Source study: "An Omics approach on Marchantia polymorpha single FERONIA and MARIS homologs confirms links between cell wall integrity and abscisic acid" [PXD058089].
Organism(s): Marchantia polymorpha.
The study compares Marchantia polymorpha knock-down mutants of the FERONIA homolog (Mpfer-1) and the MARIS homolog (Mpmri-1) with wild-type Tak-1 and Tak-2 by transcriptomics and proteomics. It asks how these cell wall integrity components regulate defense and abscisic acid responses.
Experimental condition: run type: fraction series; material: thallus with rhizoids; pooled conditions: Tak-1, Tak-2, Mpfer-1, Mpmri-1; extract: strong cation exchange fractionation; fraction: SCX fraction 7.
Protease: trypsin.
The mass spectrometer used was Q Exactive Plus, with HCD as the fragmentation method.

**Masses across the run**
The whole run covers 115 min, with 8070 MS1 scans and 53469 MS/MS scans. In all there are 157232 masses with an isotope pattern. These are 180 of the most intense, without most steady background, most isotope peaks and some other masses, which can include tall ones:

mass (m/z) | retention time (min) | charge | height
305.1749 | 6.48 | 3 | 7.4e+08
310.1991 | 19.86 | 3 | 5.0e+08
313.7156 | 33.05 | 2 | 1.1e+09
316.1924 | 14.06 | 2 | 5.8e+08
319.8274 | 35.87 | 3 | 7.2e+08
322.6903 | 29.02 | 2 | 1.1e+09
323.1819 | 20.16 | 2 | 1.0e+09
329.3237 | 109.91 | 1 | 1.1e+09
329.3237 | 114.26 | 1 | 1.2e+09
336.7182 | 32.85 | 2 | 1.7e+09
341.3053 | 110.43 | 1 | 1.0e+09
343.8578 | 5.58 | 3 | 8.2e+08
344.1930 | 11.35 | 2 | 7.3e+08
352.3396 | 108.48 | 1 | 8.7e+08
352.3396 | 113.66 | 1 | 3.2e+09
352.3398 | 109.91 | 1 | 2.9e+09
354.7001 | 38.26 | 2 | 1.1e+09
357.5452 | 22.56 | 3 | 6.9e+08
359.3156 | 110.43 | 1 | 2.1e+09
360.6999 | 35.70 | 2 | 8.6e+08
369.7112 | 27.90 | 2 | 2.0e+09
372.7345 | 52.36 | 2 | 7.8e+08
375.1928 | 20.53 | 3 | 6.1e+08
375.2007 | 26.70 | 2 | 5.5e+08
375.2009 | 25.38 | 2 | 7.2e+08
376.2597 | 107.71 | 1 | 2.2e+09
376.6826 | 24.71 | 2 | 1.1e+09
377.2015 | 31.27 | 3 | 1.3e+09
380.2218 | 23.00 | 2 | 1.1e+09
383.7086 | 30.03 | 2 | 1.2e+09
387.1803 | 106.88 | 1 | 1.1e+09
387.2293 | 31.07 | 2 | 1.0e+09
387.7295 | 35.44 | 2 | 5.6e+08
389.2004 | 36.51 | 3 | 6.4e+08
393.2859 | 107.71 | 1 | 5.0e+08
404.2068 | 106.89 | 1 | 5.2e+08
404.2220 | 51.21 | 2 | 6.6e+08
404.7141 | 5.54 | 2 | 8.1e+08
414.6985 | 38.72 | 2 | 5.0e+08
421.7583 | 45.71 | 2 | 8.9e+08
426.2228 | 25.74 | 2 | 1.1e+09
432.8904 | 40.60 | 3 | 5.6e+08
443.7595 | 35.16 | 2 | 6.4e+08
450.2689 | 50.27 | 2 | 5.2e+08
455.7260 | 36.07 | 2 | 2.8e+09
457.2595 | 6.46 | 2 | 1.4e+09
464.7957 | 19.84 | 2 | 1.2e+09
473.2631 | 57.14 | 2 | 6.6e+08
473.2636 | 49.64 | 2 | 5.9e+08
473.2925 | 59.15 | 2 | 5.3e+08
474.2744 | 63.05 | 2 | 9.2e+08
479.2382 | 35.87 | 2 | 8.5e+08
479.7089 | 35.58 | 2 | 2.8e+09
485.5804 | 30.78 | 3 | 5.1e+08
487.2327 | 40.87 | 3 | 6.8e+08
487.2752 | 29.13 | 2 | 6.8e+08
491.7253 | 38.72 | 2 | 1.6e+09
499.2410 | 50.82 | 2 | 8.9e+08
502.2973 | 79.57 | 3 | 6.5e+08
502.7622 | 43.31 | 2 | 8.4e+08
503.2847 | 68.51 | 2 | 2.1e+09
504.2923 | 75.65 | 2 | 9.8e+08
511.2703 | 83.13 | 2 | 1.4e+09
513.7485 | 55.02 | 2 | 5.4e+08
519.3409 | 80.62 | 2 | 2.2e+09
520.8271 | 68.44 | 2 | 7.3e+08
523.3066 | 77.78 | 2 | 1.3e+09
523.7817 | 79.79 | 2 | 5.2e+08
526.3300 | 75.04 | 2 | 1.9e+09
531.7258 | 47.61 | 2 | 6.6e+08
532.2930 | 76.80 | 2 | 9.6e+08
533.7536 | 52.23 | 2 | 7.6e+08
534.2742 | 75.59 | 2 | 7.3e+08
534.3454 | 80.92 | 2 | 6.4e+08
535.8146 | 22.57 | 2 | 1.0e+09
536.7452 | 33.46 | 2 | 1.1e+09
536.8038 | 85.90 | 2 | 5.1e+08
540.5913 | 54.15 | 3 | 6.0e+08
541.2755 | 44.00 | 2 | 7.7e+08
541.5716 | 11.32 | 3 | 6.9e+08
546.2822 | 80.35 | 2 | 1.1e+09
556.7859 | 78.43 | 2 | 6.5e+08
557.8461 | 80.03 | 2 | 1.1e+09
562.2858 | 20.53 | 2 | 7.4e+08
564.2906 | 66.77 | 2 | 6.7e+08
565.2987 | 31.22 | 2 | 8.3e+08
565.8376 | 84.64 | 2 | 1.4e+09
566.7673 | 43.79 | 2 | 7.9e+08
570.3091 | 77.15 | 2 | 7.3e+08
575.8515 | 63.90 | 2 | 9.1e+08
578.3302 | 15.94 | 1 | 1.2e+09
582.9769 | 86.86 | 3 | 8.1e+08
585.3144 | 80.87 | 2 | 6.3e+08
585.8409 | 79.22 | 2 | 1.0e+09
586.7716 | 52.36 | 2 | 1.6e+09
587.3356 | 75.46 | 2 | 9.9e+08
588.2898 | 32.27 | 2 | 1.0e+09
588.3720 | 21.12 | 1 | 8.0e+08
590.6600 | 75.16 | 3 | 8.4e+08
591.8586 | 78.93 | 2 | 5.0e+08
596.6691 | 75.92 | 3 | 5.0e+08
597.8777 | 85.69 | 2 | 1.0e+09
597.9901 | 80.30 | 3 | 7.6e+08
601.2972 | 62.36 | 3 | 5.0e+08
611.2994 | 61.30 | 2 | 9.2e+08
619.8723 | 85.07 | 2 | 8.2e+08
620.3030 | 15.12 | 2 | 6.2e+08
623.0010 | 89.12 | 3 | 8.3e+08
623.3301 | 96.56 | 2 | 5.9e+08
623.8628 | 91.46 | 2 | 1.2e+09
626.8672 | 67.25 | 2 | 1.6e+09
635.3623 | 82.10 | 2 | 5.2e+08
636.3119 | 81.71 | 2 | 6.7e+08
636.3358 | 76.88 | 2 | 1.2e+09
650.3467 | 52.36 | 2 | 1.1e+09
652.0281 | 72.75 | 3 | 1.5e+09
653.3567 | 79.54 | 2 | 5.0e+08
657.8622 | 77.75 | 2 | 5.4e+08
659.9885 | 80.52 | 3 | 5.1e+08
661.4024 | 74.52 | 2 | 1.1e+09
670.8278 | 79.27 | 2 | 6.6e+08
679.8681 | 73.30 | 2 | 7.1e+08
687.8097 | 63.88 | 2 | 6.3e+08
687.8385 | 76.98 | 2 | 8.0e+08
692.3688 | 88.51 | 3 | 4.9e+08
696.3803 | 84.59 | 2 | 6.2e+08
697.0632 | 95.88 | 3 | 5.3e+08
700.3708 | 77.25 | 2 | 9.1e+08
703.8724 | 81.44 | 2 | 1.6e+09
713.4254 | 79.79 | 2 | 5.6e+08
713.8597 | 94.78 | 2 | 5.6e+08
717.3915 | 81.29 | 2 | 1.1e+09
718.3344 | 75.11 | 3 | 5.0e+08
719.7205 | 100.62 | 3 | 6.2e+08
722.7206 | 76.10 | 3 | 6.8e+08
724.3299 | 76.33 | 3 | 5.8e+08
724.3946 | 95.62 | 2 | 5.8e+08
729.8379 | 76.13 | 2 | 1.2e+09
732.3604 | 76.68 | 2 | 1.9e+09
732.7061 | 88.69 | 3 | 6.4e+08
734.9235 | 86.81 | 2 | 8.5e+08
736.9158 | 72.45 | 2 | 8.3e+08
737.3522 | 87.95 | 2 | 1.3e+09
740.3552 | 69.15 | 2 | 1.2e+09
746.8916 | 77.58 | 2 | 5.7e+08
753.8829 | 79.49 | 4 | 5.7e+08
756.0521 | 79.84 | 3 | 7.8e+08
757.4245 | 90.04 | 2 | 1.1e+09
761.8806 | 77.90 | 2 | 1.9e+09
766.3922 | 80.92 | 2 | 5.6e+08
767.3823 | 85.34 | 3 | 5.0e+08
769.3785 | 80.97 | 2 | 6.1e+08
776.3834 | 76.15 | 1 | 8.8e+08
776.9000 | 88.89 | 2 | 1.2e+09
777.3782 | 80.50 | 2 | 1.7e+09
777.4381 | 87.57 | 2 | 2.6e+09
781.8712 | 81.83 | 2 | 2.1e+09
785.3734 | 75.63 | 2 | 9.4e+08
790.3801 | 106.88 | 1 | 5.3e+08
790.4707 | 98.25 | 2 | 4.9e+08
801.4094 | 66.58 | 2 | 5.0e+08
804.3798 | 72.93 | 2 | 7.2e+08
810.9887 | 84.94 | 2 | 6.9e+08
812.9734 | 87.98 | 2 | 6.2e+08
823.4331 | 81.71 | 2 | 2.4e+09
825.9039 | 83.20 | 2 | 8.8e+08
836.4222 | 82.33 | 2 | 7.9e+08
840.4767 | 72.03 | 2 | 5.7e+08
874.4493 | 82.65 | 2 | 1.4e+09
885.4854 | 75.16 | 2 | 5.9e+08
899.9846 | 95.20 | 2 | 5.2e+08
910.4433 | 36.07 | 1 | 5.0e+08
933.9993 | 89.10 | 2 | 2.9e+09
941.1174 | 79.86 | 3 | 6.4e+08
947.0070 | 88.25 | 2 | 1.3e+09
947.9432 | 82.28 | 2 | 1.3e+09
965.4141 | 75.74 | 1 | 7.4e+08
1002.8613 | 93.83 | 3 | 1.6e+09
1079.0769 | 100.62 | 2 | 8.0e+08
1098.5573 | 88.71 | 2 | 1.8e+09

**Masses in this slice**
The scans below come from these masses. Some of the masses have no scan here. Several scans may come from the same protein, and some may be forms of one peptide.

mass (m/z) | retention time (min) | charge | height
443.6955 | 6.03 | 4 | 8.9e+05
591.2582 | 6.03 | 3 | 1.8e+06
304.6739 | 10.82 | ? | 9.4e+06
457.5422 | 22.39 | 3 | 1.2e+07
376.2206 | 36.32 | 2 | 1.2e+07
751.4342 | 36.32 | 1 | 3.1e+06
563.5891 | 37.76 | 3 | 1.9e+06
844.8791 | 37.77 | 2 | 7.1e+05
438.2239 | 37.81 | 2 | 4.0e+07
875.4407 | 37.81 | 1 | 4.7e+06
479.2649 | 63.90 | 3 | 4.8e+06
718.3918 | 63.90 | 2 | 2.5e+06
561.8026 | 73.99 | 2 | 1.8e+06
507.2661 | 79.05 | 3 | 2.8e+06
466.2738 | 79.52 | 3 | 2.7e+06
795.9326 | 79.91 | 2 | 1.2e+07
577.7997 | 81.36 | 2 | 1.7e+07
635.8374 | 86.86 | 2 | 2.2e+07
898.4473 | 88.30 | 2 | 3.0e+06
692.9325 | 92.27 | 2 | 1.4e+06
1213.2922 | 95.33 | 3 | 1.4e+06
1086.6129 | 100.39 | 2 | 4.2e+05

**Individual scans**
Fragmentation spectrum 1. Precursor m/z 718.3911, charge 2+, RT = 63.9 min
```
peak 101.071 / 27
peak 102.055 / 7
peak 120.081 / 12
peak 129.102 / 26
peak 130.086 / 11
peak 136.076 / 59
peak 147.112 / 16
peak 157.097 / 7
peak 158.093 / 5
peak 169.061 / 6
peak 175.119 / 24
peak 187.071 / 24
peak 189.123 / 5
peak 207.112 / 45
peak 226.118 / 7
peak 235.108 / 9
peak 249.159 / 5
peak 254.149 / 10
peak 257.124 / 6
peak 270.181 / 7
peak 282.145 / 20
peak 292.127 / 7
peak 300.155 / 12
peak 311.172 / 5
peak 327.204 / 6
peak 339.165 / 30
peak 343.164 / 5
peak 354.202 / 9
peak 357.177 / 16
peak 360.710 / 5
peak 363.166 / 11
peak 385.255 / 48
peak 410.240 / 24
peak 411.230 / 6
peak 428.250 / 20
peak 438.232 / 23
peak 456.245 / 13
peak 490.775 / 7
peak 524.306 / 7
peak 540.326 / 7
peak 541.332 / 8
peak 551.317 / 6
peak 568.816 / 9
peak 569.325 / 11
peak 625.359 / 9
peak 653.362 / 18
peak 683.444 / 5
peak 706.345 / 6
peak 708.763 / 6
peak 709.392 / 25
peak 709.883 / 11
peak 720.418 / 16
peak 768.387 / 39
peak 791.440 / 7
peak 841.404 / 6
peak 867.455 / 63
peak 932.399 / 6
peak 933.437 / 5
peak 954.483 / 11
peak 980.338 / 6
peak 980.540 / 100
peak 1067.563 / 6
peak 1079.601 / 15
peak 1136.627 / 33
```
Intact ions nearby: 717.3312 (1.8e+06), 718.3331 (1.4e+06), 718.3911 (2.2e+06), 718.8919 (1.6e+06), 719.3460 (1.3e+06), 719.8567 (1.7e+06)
Candidate: EGLGVLVDYNTKK
How sure: 0.99
From: W2 domain-containing protein (Mp_1g04800, A0AAF6ALK0)
Fragment assignments:
ion	m/z
a1	102.055
y1-18	129.102
y1-17	130.086
Imm-Y	136.076
y1	147.112
int(GV)	157.097
b2-18	169.061
b2	187.071
int(LGV)	270.181
b3-18	282.145
b3	300.155
int(GLGV)	327.204
b4-18	339.165
b4	357.177
a5	428.250
b5-18	438.232
b5	456.245
y8(2+)	490.775
a6	541.332
b6-18	551.317
y10(2+)	568.816
b6	569.325
y11(2+)	625.359
y5	653.362
precursor-18(2+)	709.392
precursor-17(2+)	709.883
y6	768.387
y7	867.455
y8	980.540
y9	1079.601
y10	1136.627

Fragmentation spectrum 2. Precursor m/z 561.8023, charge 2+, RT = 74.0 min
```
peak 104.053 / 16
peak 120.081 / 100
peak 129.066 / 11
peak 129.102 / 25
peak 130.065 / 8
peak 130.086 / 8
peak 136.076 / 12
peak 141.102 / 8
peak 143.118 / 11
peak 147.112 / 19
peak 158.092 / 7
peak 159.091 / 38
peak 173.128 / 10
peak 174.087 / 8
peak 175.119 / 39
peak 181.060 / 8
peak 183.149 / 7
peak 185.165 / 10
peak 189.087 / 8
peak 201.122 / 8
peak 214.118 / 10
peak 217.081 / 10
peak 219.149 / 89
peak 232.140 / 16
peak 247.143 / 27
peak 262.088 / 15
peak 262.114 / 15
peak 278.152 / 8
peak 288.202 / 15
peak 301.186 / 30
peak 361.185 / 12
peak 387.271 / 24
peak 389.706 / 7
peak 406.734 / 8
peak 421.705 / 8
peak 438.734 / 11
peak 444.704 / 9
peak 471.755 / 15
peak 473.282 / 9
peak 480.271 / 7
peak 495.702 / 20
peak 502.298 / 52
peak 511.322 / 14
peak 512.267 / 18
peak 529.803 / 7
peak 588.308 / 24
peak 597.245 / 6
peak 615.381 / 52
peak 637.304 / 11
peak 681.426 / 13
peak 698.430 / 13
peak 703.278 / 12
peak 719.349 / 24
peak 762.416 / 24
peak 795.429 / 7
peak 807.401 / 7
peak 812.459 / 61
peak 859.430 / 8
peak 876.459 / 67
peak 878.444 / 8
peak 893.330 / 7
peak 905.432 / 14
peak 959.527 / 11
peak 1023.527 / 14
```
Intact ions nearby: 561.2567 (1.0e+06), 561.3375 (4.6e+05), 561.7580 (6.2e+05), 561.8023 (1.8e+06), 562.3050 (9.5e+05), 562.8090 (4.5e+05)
Candidate: VFNM[+15.9949]IDVLR
How sure: 0.99
From: 4-hydroxy-tetrahydrodipicolinate reductase (Mp_1g15270, A0AAF6AQE8)
Fragment assignments:
ion	m/z
Imm-M	104.053
Imm-F	120.081
y1-17	158.092
y1	175.119
a2	219.149
b2	247.143
y2	288.202
b3	361.185
y3	387.271
y7-64(2+)	406.734
y7(2+)	438.734
y8-64(2+)	480.271
y4	502.298
y8(2+)	512.267
precursor-64(2+)	529.803
y5	615.381
y6	762.416
y7-64	812.459
y7-17	859.430
y7	876.459
y8-64	959.527
y8	1023.527

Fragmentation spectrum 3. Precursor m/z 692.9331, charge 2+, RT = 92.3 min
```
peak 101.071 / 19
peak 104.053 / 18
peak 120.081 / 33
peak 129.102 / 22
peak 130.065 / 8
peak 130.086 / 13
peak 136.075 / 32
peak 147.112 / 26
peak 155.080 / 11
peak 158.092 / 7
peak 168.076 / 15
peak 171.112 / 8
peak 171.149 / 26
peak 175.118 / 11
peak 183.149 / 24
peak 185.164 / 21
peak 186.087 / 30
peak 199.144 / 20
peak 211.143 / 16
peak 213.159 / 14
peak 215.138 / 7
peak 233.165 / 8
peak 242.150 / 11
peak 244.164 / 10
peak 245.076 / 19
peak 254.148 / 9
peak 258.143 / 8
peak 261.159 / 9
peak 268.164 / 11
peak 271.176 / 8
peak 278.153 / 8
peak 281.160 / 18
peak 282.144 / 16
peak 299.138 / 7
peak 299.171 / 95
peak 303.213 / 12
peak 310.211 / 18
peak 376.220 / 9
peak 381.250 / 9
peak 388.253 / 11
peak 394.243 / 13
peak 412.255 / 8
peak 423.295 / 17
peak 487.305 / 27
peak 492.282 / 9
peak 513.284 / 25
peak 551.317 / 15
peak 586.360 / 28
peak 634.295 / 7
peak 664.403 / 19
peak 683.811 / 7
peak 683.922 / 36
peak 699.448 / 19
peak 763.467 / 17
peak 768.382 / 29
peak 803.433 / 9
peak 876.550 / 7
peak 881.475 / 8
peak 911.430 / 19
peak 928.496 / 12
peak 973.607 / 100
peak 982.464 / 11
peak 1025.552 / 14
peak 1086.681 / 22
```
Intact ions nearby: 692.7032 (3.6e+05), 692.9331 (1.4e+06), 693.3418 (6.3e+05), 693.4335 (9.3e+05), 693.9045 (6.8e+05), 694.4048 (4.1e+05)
Candidate: QGILPIVLYIQK
How sure: 0.99
From: W2 domain-containing protein (Mp_1g04800, A0AAF6ALK0)
Fragment assignments:
ion	m/z
a1	101.071
y1-18	129.102
y1-17	130.086
Imm-Y	136.075
y1	147.112
a2	158.092
b2-18	168.076
int(GI)	171.112
int(LP-28)	183.149
int(IV-28)	185.164
b2	186.087
int(LP)	211.143
int(IV)	213.159
int(IQ)	242.150
y2-17	258.143
a3	271.176
b3-18	281.160
b3-17	282.144
b3	299.171
int(PIV)	310.211
int(VLY)	376.220
int(GILP)	381.250
y3	388.253
b4-18	394.243
b4	412.255
int(LPIV)	423.295
y8(2+)	487.305
b5-17	492.282
y4	551.317
int(PIVLY)	586.360
y5	664.403
precursor-18(2+)	683.922
y6	763.467
y7	876.550
y8	973.607
y9	1086.681

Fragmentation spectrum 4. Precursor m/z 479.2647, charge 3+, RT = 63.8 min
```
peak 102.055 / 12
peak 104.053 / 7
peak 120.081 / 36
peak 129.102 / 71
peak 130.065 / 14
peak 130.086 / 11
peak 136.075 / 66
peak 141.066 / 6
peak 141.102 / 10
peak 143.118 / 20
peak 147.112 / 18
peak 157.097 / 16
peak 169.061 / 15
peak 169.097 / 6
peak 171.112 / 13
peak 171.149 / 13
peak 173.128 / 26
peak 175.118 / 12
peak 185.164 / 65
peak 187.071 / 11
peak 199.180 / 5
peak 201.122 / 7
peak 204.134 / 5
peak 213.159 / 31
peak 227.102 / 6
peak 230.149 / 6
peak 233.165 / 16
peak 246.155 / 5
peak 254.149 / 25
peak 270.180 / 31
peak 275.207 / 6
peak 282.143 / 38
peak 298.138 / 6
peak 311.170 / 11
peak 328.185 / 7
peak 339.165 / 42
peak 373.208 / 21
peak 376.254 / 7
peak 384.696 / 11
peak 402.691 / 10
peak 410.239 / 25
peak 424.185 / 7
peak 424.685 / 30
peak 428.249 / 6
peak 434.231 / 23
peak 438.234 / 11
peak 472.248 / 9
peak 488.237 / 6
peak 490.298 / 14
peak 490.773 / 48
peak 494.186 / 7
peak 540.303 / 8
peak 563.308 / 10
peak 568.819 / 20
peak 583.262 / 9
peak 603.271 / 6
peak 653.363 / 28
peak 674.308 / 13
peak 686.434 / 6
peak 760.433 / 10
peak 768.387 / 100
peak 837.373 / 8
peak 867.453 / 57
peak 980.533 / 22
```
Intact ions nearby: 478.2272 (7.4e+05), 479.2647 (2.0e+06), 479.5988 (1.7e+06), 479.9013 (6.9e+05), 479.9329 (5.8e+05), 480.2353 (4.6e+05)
The same neutral mass as scan 1, in a different charge state and at about the same time. The peaks in common include scan 1's b2, y1, y5, y6, y7, y8, y8(2+) and y10(2+).
Candidate: EGLGVLVDYNTKK
How sure: 0.99
From: W2 domain-containing protein (Mp_1g04800, A0AAF6ALK0)
Fragment assignments:
ion	m/z
a1	102.055
y1-18	129.102
y1-17	130.086
Imm-Y	136.075
int(GL-28)	143.118
y1	147.112
int(GV)	157.097
b2-18	169.061
int(GL)	171.112
int(VL-28)	185.164
b2	187.071
int(VL)	213.159
int(TK)	230.149
int(LGV)	270.180
y2	275.207
b3-18	282.143
int(LVD)	328.185
b4-18	339.165
y3	376.254
y6(2+)	384.696
y7(2+)	434.231
b5-18	438.234
y4	490.298
y8(2+)	490.773
int(DYNT)	494.186
y9(2+)	540.303
y10(2+)	568.819
y5	653.363
y6	768.387
y7	867.453
y8	980.533

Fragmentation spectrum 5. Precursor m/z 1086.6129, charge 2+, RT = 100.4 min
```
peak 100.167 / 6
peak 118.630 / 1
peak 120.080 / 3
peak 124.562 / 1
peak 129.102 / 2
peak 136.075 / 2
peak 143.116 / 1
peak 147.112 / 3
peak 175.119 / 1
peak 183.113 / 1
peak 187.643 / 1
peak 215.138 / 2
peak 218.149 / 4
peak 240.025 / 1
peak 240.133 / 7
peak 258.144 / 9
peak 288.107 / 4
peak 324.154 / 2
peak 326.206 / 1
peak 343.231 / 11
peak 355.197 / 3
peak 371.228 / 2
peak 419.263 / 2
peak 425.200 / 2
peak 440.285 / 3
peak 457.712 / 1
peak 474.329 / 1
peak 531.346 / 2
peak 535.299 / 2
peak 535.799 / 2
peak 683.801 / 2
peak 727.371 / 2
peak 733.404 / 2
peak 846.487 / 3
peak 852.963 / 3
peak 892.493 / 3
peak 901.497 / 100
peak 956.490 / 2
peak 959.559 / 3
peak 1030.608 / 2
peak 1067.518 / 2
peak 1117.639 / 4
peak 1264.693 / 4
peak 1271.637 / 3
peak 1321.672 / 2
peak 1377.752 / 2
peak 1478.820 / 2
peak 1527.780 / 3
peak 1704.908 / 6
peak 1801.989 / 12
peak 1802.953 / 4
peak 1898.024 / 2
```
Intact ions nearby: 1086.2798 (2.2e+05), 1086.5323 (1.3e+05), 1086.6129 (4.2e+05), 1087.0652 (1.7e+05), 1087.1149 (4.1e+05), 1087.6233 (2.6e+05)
Candidate: LSGLPPETIFSALLSDSLIAK
How sure: 0.99
From: W2 domain-containing protein (Mp_1g04800, A0AAF6ALK0)
Fragment assignments:
ion	m/z
Imm-F	120.080
y1-18	129.102
y1	147.112
b2-18	183.113
int(TI)	215.138
y2	218.149
b3-18	240.133
b3	258.144
int(PPE)	324.154
a4	343.231
int(SGLP)	355.197
b4	371.228
int(PPET)	425.200
y5	531.346
y7	733.404
y8	846.487
y16(2+)	852.963
y17-18(2+)	892.493
y17(2+)	901.497
y9	959.559
y10	1030.608
y11	1117.639
y12	1264.693
y14	1478.820
y16	1704.908
y17	1801.989
y18-17	1898.024

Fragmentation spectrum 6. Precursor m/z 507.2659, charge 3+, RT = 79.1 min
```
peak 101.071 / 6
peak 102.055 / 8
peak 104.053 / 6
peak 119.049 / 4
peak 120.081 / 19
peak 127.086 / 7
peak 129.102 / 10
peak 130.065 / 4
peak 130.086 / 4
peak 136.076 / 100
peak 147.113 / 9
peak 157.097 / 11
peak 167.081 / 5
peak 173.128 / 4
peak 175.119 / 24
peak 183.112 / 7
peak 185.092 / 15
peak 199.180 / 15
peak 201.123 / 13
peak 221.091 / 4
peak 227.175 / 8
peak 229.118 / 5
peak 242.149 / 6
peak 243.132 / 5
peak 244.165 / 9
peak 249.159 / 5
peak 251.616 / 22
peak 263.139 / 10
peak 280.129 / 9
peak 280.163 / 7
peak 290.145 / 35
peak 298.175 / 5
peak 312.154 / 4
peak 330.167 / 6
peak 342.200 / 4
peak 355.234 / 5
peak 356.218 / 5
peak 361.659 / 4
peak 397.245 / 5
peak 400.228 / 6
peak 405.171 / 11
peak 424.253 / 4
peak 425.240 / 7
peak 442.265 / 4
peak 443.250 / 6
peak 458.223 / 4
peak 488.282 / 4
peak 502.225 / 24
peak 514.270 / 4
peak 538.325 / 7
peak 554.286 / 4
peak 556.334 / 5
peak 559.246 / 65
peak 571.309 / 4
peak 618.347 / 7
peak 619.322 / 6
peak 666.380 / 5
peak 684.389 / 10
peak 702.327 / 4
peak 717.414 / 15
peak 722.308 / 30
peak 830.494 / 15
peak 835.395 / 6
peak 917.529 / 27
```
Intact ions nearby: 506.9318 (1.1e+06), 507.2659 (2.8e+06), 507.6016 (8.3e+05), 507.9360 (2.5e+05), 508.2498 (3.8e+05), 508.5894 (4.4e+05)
Candidate: LLQSLELYGPDDR isolated at M+1
How sure: 0.99
From: W2 domain-containing protein (Mp_1g04800, A0AAF6ALK0)
Fragment assignments:
ion	m/z
Imm-Q	101.071
Imm-E	102.055
Imm-Y	136.076
int(SL-28)	173.128
y1	175.119
int(SL-18)	183.112
a2	199.180
int(SL)	201.123
int(YG)	221.091
b2	227.175
int(LQ)	242.149
int(LE)	243.132
y4(2+)	251.616
y5(2+)	280.129
y2	290.145
int(SLE-18)	312.154
int(SLE)	330.167
b3	355.234
int(LEL)	356.218
y6(2+)	361.659
y3	405.171
b4-18	424.253
b4-17	425.240
b4	442.265
int(SLEL)	443.250
int(QSLE)	458.223
y4	502.225
b5-17	538.325
y5	559.246
b6-18	666.380
b6	684.389
y6	722.308
y7	835.395

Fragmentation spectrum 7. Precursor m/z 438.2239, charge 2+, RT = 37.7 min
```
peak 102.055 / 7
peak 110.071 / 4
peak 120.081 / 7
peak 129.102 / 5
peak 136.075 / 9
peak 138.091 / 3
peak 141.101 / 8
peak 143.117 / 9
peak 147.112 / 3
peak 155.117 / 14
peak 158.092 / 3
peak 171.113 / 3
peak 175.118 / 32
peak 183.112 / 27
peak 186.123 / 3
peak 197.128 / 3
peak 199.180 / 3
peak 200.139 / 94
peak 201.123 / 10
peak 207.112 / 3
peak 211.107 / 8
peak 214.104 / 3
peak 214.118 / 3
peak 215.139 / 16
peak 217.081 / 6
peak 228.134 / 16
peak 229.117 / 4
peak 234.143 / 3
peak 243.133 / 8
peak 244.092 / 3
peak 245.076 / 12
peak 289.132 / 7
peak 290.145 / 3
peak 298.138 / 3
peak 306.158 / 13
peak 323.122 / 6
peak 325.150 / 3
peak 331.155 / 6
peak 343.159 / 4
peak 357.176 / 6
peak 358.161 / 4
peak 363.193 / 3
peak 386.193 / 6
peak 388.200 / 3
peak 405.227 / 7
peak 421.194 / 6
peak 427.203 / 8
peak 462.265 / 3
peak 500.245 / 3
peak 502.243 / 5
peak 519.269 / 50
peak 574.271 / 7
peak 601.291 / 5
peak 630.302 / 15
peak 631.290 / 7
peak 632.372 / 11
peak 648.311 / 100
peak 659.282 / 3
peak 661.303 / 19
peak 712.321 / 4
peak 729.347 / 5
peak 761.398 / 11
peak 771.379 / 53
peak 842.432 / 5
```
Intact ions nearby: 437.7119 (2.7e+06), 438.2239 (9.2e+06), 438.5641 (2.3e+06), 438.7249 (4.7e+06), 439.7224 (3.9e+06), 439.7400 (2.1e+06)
Candidate: NLENVMR
How sure: 0.99
From: W2 domain-containing protein (Mp_1g04800, A0AAF6ALK0)
Fragment assignments:
ion	m/z
Imm-E	102.055
y1-17	158.092
y1	175.118
int(NV-28)	186.123
a2	200.139
b2-17	211.107
int(NV)	214.118
int(LE-28)	215.139
b2	228.134
int(LE)	243.133
int(EN)	244.092
y2-17	289.132
y2	306.158
int(ENV-18)	325.150
int(ENV)	343.159
b3	357.176
y3-17	388.200
y3	405.227
y4-17	502.243
y4	519.269
y5-18	630.302
y5-17	631.290
y5	648.311
y6	761.398

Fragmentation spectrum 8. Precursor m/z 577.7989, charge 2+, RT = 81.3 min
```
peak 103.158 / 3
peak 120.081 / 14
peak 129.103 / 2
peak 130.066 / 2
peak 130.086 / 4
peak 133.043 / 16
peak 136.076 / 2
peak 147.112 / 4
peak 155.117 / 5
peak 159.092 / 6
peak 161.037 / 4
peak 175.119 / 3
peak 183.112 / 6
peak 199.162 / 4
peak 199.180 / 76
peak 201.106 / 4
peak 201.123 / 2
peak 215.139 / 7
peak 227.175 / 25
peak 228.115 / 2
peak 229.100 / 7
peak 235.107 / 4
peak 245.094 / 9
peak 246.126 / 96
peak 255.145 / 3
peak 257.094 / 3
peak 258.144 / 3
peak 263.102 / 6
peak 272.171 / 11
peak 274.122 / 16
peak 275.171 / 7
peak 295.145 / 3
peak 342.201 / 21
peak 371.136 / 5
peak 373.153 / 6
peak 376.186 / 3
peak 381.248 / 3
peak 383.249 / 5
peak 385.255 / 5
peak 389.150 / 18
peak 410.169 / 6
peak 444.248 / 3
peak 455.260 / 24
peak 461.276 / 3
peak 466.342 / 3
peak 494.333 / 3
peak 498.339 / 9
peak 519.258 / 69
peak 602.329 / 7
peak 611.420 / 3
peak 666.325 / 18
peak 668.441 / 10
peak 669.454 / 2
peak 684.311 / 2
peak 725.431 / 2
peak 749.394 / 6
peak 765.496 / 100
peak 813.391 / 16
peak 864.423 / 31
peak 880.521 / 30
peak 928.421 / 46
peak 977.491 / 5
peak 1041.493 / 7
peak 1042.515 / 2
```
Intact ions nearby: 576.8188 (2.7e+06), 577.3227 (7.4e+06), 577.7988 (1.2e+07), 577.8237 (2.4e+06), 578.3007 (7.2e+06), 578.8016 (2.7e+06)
Candidate: LLDFFPM[+15.9949]QK
How sure: 0.99
From: W2 domain-containing protein (Mp_1g04800, A0AAF6ALK0)
Fragment assignments:
ion	m/z
Imm-F	120.081
y1-18	129.103
y1-17	130.086
y1	147.112
a2	199.180
b2	227.175
y2-17	258.144
y2	275.171
b3	342.201
int(PM[+15.9949]Q)	373.153
int(LDF)	376.186
int(DFF)	410.169
y4-64	455.260
y4	519.258
y5-64	602.329
y5	666.325
y6-64	749.394
y6	813.391
y7-64	864.423
y7	928.421
Probable co-eluting peptide: C[+57.0215]IDPGLLLPR (2+), giving y1 175.119, y2 272.171, b2 274.122, y3 385.255, b3 389.150, y4 498.339, y5 611.420, y6 668.441, y7 765.496, y8 880.521

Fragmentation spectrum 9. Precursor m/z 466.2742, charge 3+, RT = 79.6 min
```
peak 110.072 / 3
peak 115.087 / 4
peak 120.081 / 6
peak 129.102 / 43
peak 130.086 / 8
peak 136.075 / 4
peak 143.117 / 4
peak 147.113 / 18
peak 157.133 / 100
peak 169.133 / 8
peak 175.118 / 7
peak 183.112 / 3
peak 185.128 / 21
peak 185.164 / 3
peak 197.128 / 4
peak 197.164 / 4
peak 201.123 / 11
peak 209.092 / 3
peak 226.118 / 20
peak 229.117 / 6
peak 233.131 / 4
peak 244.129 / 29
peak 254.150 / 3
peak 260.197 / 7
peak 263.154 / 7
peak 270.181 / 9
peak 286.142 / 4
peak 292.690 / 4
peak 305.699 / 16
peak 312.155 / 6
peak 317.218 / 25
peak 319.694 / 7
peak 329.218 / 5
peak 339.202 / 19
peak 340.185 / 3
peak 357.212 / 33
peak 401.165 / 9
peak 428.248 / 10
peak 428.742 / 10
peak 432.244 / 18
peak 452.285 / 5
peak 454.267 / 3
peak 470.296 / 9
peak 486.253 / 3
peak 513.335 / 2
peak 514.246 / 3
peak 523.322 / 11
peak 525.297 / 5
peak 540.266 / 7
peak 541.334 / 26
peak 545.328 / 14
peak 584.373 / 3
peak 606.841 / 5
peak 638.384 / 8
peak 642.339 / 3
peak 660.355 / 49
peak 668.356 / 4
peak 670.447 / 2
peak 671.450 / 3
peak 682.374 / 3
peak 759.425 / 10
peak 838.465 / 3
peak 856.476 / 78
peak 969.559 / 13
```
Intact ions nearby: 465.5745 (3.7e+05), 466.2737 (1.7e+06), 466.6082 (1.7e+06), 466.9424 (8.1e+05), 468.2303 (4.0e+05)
Candidate: ALDKLPVDLDGLK
How sure: 0.99
From: BAH domain-containing protein (AXG93_2912s1560, A0A176WIZ5)
Fragment assignments:
ion	m/z
y1-18	129.102
y1-17	130.086
y1	147.113
a2	157.133
int(PV-28)	169.133
b2	185.128
int(PV)	197.128
int(LD-28)	201.123
int(LD)	229.117
int(DK)	244.129
y2	260.197
int(PVD)	312.155
y3	317.218
b6(2+)	319.694
int(LDK)	357.212
int(DLDG)	401.165
b4	428.248
y8(2+)	428.742
y4	432.244
int(DKLP)	454.267
int(LDKL)	470.296
a5	513.335
b5-18	523.322
int(PVDLD)	540.266
b5	541.334
y5	545.328
y11(2+)	606.841
b6	638.384
y6-18	642.339
y6	660.355
y7	759.425
y8-18	838.465
y8	856.476
y9	969.559

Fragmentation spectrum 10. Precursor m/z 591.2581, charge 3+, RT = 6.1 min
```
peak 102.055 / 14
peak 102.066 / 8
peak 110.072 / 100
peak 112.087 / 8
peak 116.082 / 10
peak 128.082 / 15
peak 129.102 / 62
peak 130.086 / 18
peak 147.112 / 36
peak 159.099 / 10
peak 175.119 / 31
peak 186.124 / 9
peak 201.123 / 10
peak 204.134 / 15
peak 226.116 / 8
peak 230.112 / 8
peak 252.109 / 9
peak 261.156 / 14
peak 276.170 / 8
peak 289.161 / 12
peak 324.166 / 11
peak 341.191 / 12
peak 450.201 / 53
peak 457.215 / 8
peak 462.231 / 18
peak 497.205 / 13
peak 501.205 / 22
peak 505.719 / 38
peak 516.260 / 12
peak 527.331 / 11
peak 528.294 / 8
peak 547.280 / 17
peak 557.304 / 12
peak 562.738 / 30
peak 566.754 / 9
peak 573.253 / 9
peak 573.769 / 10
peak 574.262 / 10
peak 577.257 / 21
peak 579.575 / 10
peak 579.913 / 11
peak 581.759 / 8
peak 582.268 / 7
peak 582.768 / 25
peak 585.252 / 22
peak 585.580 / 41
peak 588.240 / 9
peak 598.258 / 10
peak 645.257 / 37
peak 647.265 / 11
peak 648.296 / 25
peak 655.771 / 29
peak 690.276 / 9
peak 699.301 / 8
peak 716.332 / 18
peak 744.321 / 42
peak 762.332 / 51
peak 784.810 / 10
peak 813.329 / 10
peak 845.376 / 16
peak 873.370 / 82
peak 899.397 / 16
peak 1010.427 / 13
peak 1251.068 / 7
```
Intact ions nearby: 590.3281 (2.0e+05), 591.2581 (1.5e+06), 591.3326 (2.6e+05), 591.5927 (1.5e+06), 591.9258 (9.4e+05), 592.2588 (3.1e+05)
Candidate: NRDDSGVEHNADSNGGK
How sure: 0.99
From: BAH domain-containing protein (AXG93_2912s1560, A0A176WIZ5)
Fragment assignments:
ion	m/z
Imm-E	102.055
Imm-H	110.072
Imm-R-17	112.087
y1-18	129.102
y1-17	130.086
y1	147.112
y2-18	186.124
y2	204.134
int(HN)	252.109
y3	261.156
y9(2+)	450.201
y5	462.231
b9-17(2+)	497.205
b4	501.205
b9(2+)	505.719
b10(2+)	562.738
y6	577.257
precursor-18(3+)	585.252
precursor-17(3+)	585.580
b5	588.240
b11(2+)	598.258
b6	645.257
b12-17(2+)	647.265
y7	648.296
b12(2+)	655.771
b13-18(2+)	690.276
a7	716.332
b7	744.321
y8	762.332
b15(2+)	784.810
b16(2+)	813.329
a8	845.376
b8	873.370
y9	899.397
b9	1010.427

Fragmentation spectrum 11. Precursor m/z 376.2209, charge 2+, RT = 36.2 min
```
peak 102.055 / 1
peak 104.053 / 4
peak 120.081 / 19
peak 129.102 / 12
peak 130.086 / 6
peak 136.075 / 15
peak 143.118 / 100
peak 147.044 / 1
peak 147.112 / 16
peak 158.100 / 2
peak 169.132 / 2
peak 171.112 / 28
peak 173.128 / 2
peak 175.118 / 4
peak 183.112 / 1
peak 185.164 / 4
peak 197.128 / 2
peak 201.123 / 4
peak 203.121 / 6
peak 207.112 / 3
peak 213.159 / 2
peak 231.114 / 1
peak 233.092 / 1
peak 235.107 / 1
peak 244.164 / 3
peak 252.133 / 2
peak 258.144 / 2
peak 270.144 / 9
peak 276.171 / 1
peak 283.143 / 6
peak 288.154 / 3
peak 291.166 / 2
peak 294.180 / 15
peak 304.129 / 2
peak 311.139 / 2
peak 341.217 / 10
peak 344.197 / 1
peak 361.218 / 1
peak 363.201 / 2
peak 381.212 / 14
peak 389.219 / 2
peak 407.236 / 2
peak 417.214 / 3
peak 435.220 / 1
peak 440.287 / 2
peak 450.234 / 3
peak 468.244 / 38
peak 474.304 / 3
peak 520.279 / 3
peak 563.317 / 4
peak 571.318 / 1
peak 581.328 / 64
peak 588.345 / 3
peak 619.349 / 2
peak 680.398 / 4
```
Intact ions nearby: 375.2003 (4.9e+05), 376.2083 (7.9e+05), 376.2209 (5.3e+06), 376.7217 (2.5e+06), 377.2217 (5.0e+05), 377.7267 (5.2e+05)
Candidate: AVISSFK
How sure: 0.99
From: 4-hydroxy-tetrahydrodipicolinate reductase (Mp_1g15270, A0AAF6AQE8)
Fragment assignments:
ion	m/z
Imm-F	120.081
y1-18	129.102
y1-17	130.086
a2	143.118
y1	147.112
b2	171.112
int(IS-28)	173.128
int(IS-18)	183.112
int(VI-28)	185.164
int(IS)	201.123
int(SF-28)	207.112
int(VI)	213.159
int(SF)	235.107
int(ISS-18)	270.144
y2-18	276.171
int(ISS)	288.154
y5(2+)	291.166
y2	294.180
y3-18	363.201
y3	381.212
int(ISSF)	435.220
y4-18	450.234
y4	468.244
y5-18	563.317
y5	581.328
y6	680.398

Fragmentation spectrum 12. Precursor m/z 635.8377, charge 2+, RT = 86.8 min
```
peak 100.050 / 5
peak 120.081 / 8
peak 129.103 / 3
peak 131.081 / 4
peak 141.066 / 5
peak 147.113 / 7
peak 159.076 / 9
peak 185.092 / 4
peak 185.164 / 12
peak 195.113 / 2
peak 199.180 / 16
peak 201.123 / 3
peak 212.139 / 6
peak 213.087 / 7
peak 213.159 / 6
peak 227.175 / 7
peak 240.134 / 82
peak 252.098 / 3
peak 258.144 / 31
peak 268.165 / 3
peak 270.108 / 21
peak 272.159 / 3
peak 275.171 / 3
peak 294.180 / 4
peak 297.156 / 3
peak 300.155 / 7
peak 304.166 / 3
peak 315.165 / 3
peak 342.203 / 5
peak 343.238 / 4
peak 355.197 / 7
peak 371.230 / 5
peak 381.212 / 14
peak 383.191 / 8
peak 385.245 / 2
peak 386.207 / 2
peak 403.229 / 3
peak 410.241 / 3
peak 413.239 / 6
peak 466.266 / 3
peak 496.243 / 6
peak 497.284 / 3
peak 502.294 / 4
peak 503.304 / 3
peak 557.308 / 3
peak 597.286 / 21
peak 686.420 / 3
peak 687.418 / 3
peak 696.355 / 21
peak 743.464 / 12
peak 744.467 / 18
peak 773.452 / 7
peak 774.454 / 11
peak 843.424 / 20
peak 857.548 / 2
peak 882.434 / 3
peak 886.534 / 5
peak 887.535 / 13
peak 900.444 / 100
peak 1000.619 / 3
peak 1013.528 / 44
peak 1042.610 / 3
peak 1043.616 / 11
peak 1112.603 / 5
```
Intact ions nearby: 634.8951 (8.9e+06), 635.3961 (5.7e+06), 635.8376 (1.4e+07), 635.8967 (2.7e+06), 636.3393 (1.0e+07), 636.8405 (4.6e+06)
Candidate: GTVLGFVTDSFK
How sure: 0.99
From: W2 domain-containing protein (Mp_1g04800, A0AAF6ALK0)
Fragment assignments:
ion	m/z
Imm-F	120.081
y1-18	129.103
a2	131.081
b2-18	141.066
y1	147.113
b2	159.076
int(VL-28)	185.164
int(TV)	201.123
int(VL)	213.159
b3-18	240.134
b3	258.144
y2	294.180
int(GFV)	304.166
b4	371.230
y3	381.212
b5-18	410.241
y4	496.243
b6-18	557.308
y5	597.286
y6	696.355
y7	843.424
y8-18	882.434
y8	900.444
y9	1013.528
y10	1112.603
Probable co-eluting peptide: LLDALPSISVIK (2+), giving b2 227.175, b3 342.203, b4 413.239, y7 743.464, y10 1042.610

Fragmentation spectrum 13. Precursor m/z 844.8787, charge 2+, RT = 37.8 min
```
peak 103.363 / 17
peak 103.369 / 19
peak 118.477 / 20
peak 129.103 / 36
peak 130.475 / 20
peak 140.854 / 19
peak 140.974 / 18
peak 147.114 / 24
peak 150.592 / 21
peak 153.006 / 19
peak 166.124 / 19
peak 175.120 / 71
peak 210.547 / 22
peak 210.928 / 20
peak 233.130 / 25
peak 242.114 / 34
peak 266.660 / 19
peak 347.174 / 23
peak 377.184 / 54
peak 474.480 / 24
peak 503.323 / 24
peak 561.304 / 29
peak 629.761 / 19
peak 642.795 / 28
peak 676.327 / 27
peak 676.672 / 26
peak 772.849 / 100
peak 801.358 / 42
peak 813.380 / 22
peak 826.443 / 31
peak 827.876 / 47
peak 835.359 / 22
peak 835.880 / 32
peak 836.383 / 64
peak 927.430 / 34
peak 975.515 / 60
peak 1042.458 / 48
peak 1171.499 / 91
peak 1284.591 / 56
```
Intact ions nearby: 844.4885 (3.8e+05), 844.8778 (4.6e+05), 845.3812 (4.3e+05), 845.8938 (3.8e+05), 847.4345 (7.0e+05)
Candidate: SGPYLEDNHDSVAER
How sure: 0.99
From: BAH domain-containing protein (AXG93_2912s1560, A0A176WIZ5)
Fragment assignments:
ion	m/z
y1	175.120
b3	242.114
y5	561.304
y11(2+)	642.795
y6	676.327
y13(2+)	772.849
y14(2+)	801.358
y7	813.380
precursor-18(2+)	835.880
precursor-18(2+) M+1	836.383
y8	927.430
y9	1042.458
y10	1171.499
y11	1284.591

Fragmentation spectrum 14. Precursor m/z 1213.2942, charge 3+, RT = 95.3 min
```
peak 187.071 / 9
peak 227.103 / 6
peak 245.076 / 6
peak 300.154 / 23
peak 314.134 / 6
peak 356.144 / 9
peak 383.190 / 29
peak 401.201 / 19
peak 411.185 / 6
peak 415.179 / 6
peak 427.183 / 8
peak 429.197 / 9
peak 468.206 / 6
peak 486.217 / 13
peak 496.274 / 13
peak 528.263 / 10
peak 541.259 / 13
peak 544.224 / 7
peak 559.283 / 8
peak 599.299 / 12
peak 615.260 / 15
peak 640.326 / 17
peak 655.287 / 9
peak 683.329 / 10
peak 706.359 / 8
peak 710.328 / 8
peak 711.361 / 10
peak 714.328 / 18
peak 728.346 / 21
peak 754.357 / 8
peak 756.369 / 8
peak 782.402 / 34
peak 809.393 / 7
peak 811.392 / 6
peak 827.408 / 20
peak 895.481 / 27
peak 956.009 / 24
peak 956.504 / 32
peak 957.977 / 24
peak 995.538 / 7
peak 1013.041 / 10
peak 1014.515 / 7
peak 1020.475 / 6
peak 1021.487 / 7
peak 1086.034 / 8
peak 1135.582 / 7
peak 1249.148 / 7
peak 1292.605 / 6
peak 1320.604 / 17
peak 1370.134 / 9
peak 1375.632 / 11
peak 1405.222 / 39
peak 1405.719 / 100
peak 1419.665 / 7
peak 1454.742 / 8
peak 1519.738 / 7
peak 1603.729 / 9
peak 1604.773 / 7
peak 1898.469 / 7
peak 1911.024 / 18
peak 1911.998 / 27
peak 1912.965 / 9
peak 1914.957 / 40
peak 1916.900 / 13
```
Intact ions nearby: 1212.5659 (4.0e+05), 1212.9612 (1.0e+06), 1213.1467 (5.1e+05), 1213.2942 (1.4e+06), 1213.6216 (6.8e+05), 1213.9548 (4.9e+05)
Candidate: IADEGLEVPTDVQVAAIPTILDGHDAAIQSFTGSGK isolated at M+2
How sure: 0.90
From: RNA helicase (AXG93_4343s1000, A0A176VW14)
Fragment assignments:
ion	m/z
b3	300.154
int(PTD)	314.134
a4	401.201
b4-18	411.185
int(DEGL)	415.179
b4	429.197
b5-18	468.206
b5	486.217
int(PTDVQ)	541.259
b6	599.299
int(PTDVQV)	640.326
y7	683.329
b7-18	710.328
b7	728.346
b8-18	809.393
y8	811.392
b8	827.408
y19(2+)	957.977
y20(2+)	1014.515
y28(2+)	1405.222
y28(2+) M+1	1405.719
y29(2+)	1454.742
b15-18	1519.738
y19	1914.957

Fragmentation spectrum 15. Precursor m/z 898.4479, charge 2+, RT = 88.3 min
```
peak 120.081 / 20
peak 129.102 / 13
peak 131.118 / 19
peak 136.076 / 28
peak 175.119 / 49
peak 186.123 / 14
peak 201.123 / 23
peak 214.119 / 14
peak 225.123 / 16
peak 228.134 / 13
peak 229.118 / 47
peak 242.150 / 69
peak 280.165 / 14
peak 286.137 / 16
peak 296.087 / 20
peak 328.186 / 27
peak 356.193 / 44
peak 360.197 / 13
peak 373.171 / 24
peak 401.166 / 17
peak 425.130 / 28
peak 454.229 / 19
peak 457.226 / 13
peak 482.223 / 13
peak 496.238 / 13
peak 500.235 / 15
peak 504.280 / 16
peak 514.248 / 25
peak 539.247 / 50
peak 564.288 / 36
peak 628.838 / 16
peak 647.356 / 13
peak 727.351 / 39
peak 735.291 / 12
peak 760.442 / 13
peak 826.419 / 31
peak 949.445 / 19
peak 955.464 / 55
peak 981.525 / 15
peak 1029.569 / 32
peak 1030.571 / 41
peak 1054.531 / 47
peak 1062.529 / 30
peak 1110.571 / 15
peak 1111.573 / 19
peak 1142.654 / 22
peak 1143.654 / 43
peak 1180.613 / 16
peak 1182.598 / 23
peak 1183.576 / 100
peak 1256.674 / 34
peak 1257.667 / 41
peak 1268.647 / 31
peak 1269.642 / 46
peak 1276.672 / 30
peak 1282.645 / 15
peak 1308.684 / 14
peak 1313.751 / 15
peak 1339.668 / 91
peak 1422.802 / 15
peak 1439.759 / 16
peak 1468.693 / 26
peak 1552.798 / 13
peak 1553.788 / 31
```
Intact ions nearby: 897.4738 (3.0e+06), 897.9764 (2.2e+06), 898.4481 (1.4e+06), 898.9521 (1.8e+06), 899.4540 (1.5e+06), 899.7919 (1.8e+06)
Candidate: IDVEGVEVEVYGFGQR
How sure: 0.99
From: 4-hydroxy-tetrahydrodipicolinate reductase (Mp_1g15270, A0AAF6AQE8)
Fragment assignments:
ion	m/z
Imm-F	120.081
Imm-Y	136.076
y1	175.119
a2	201.123
b2	229.118
int(VEG)	286.137
b3	328.186
y3	360.197
int(DVEG)	401.166
b4	457.226
b5-18	496.238
b5	514.248
y5	564.288
y6	727.351
y7	826.419
y8	955.464
y9	1054.531
y10	1183.576
y11	1282.645
y12	1339.668
y13	1468.693

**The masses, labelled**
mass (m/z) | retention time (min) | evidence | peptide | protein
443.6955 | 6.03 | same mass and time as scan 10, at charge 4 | NRDDSGVEHNADSNGGK | BAH domain-containing protein (A0A176WIZ5)
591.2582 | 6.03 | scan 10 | NRDDSGVEHNADSNGGK | BAH domain-containing protein (A0A176WIZ5)
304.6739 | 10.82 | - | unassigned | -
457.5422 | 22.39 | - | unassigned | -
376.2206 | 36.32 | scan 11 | AVISSFK | 4-hydroxy-tetrahydrodipicolinate reductase (A0AAF6AQE8)
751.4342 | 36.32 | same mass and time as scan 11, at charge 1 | AVISSFK | 4-hydroxy-tetrahydrodipicolinate reductase (A0AAF6AQE8)
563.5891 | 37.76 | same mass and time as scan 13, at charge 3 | SGPYLEDNHDSVAER | BAH domain-containing protein (A0A176WIZ5)
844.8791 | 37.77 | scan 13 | SGPYLEDNHDSVAER | BAH domain-containing protein (A0A176WIZ5)
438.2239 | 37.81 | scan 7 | NLENVMR | W2 domain-containing protein (A0AAF6ALK0)
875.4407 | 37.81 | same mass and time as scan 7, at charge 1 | NLENVMR | W2 domain-containing protein (A0AAF6ALK0)
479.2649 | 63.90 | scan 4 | EGLGVLVDYNTKK | W2 domain-containing protein (A0AAF6ALK0)
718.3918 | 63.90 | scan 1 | EGLGVLVDYNTKK | W2 domain-containing protein (A0AAF6ALK0)
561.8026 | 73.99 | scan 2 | VFNM[+15.9949]IDVLR | 4-hydroxy-tetrahydrodipicolinate reductase (A0AAF6AQE8)
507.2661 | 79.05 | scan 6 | LLQSLELYGPDDR isolated at M+1 | W2 domain-containing protein (A0AAF6ALK0)
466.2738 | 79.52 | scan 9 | ALDKLPVDLDGLK | BAH domain-containing protein (A0A176WIZ5)
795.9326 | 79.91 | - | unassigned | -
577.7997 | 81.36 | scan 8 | LLDFFPM[+15.9949]QK | W2 domain-containing protein (A0AAF6ALK0)
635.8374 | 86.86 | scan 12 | GTVLGFVTDSFK | W2 domain-containing protein (A0AAF6ALK0)
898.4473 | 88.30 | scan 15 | IDVEGVEVEVYGFGQR | 4-hydroxy-tetrahydrodipicolinate reductase (A0AAF6AQE8)
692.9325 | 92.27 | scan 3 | QGILPIVLYIQK | W2 domain-containing protein (A0AAF6ALK0)
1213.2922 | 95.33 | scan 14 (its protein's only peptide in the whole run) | IADEGLEVPTDVQVAAIPTILDGHDAAIQSFTGSGK isolated at M+2 | RNA helicase (A0A176VW14) (rests on one peptide)
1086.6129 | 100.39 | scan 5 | LSGLPPETIFSALLSDSLIAK | W2 domain-containing protein (A0AAF6ALK0)

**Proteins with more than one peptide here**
- Scans 1, 3, 4, 5, 6, 7, 8 and 12: 7 peptides of W2 domain-containing protein (Mp_1g04800, A0AAF6ALK0). These scans cover residues 101-112, 123-129, 131-143, 158-190, 214-222 and 235-247 of its 411 residues.
- Scans 2, 11 and 15: 3 peptides of 4-hydroxy-tetrahydrodipicolinate reductase (Mp_1g15270, A0AAF6AQE8). These scans cover residues 124-139, 253-259 and 347-355 of its 360 residues.
- Scans 9, 10 and 13: 3 peptides of BAH domain-containing protein (AXG93_2912s1560, A0A176WIZ5). These scans cover residues 332-344, 882-898 and 1158-1172 of its 1819 residues.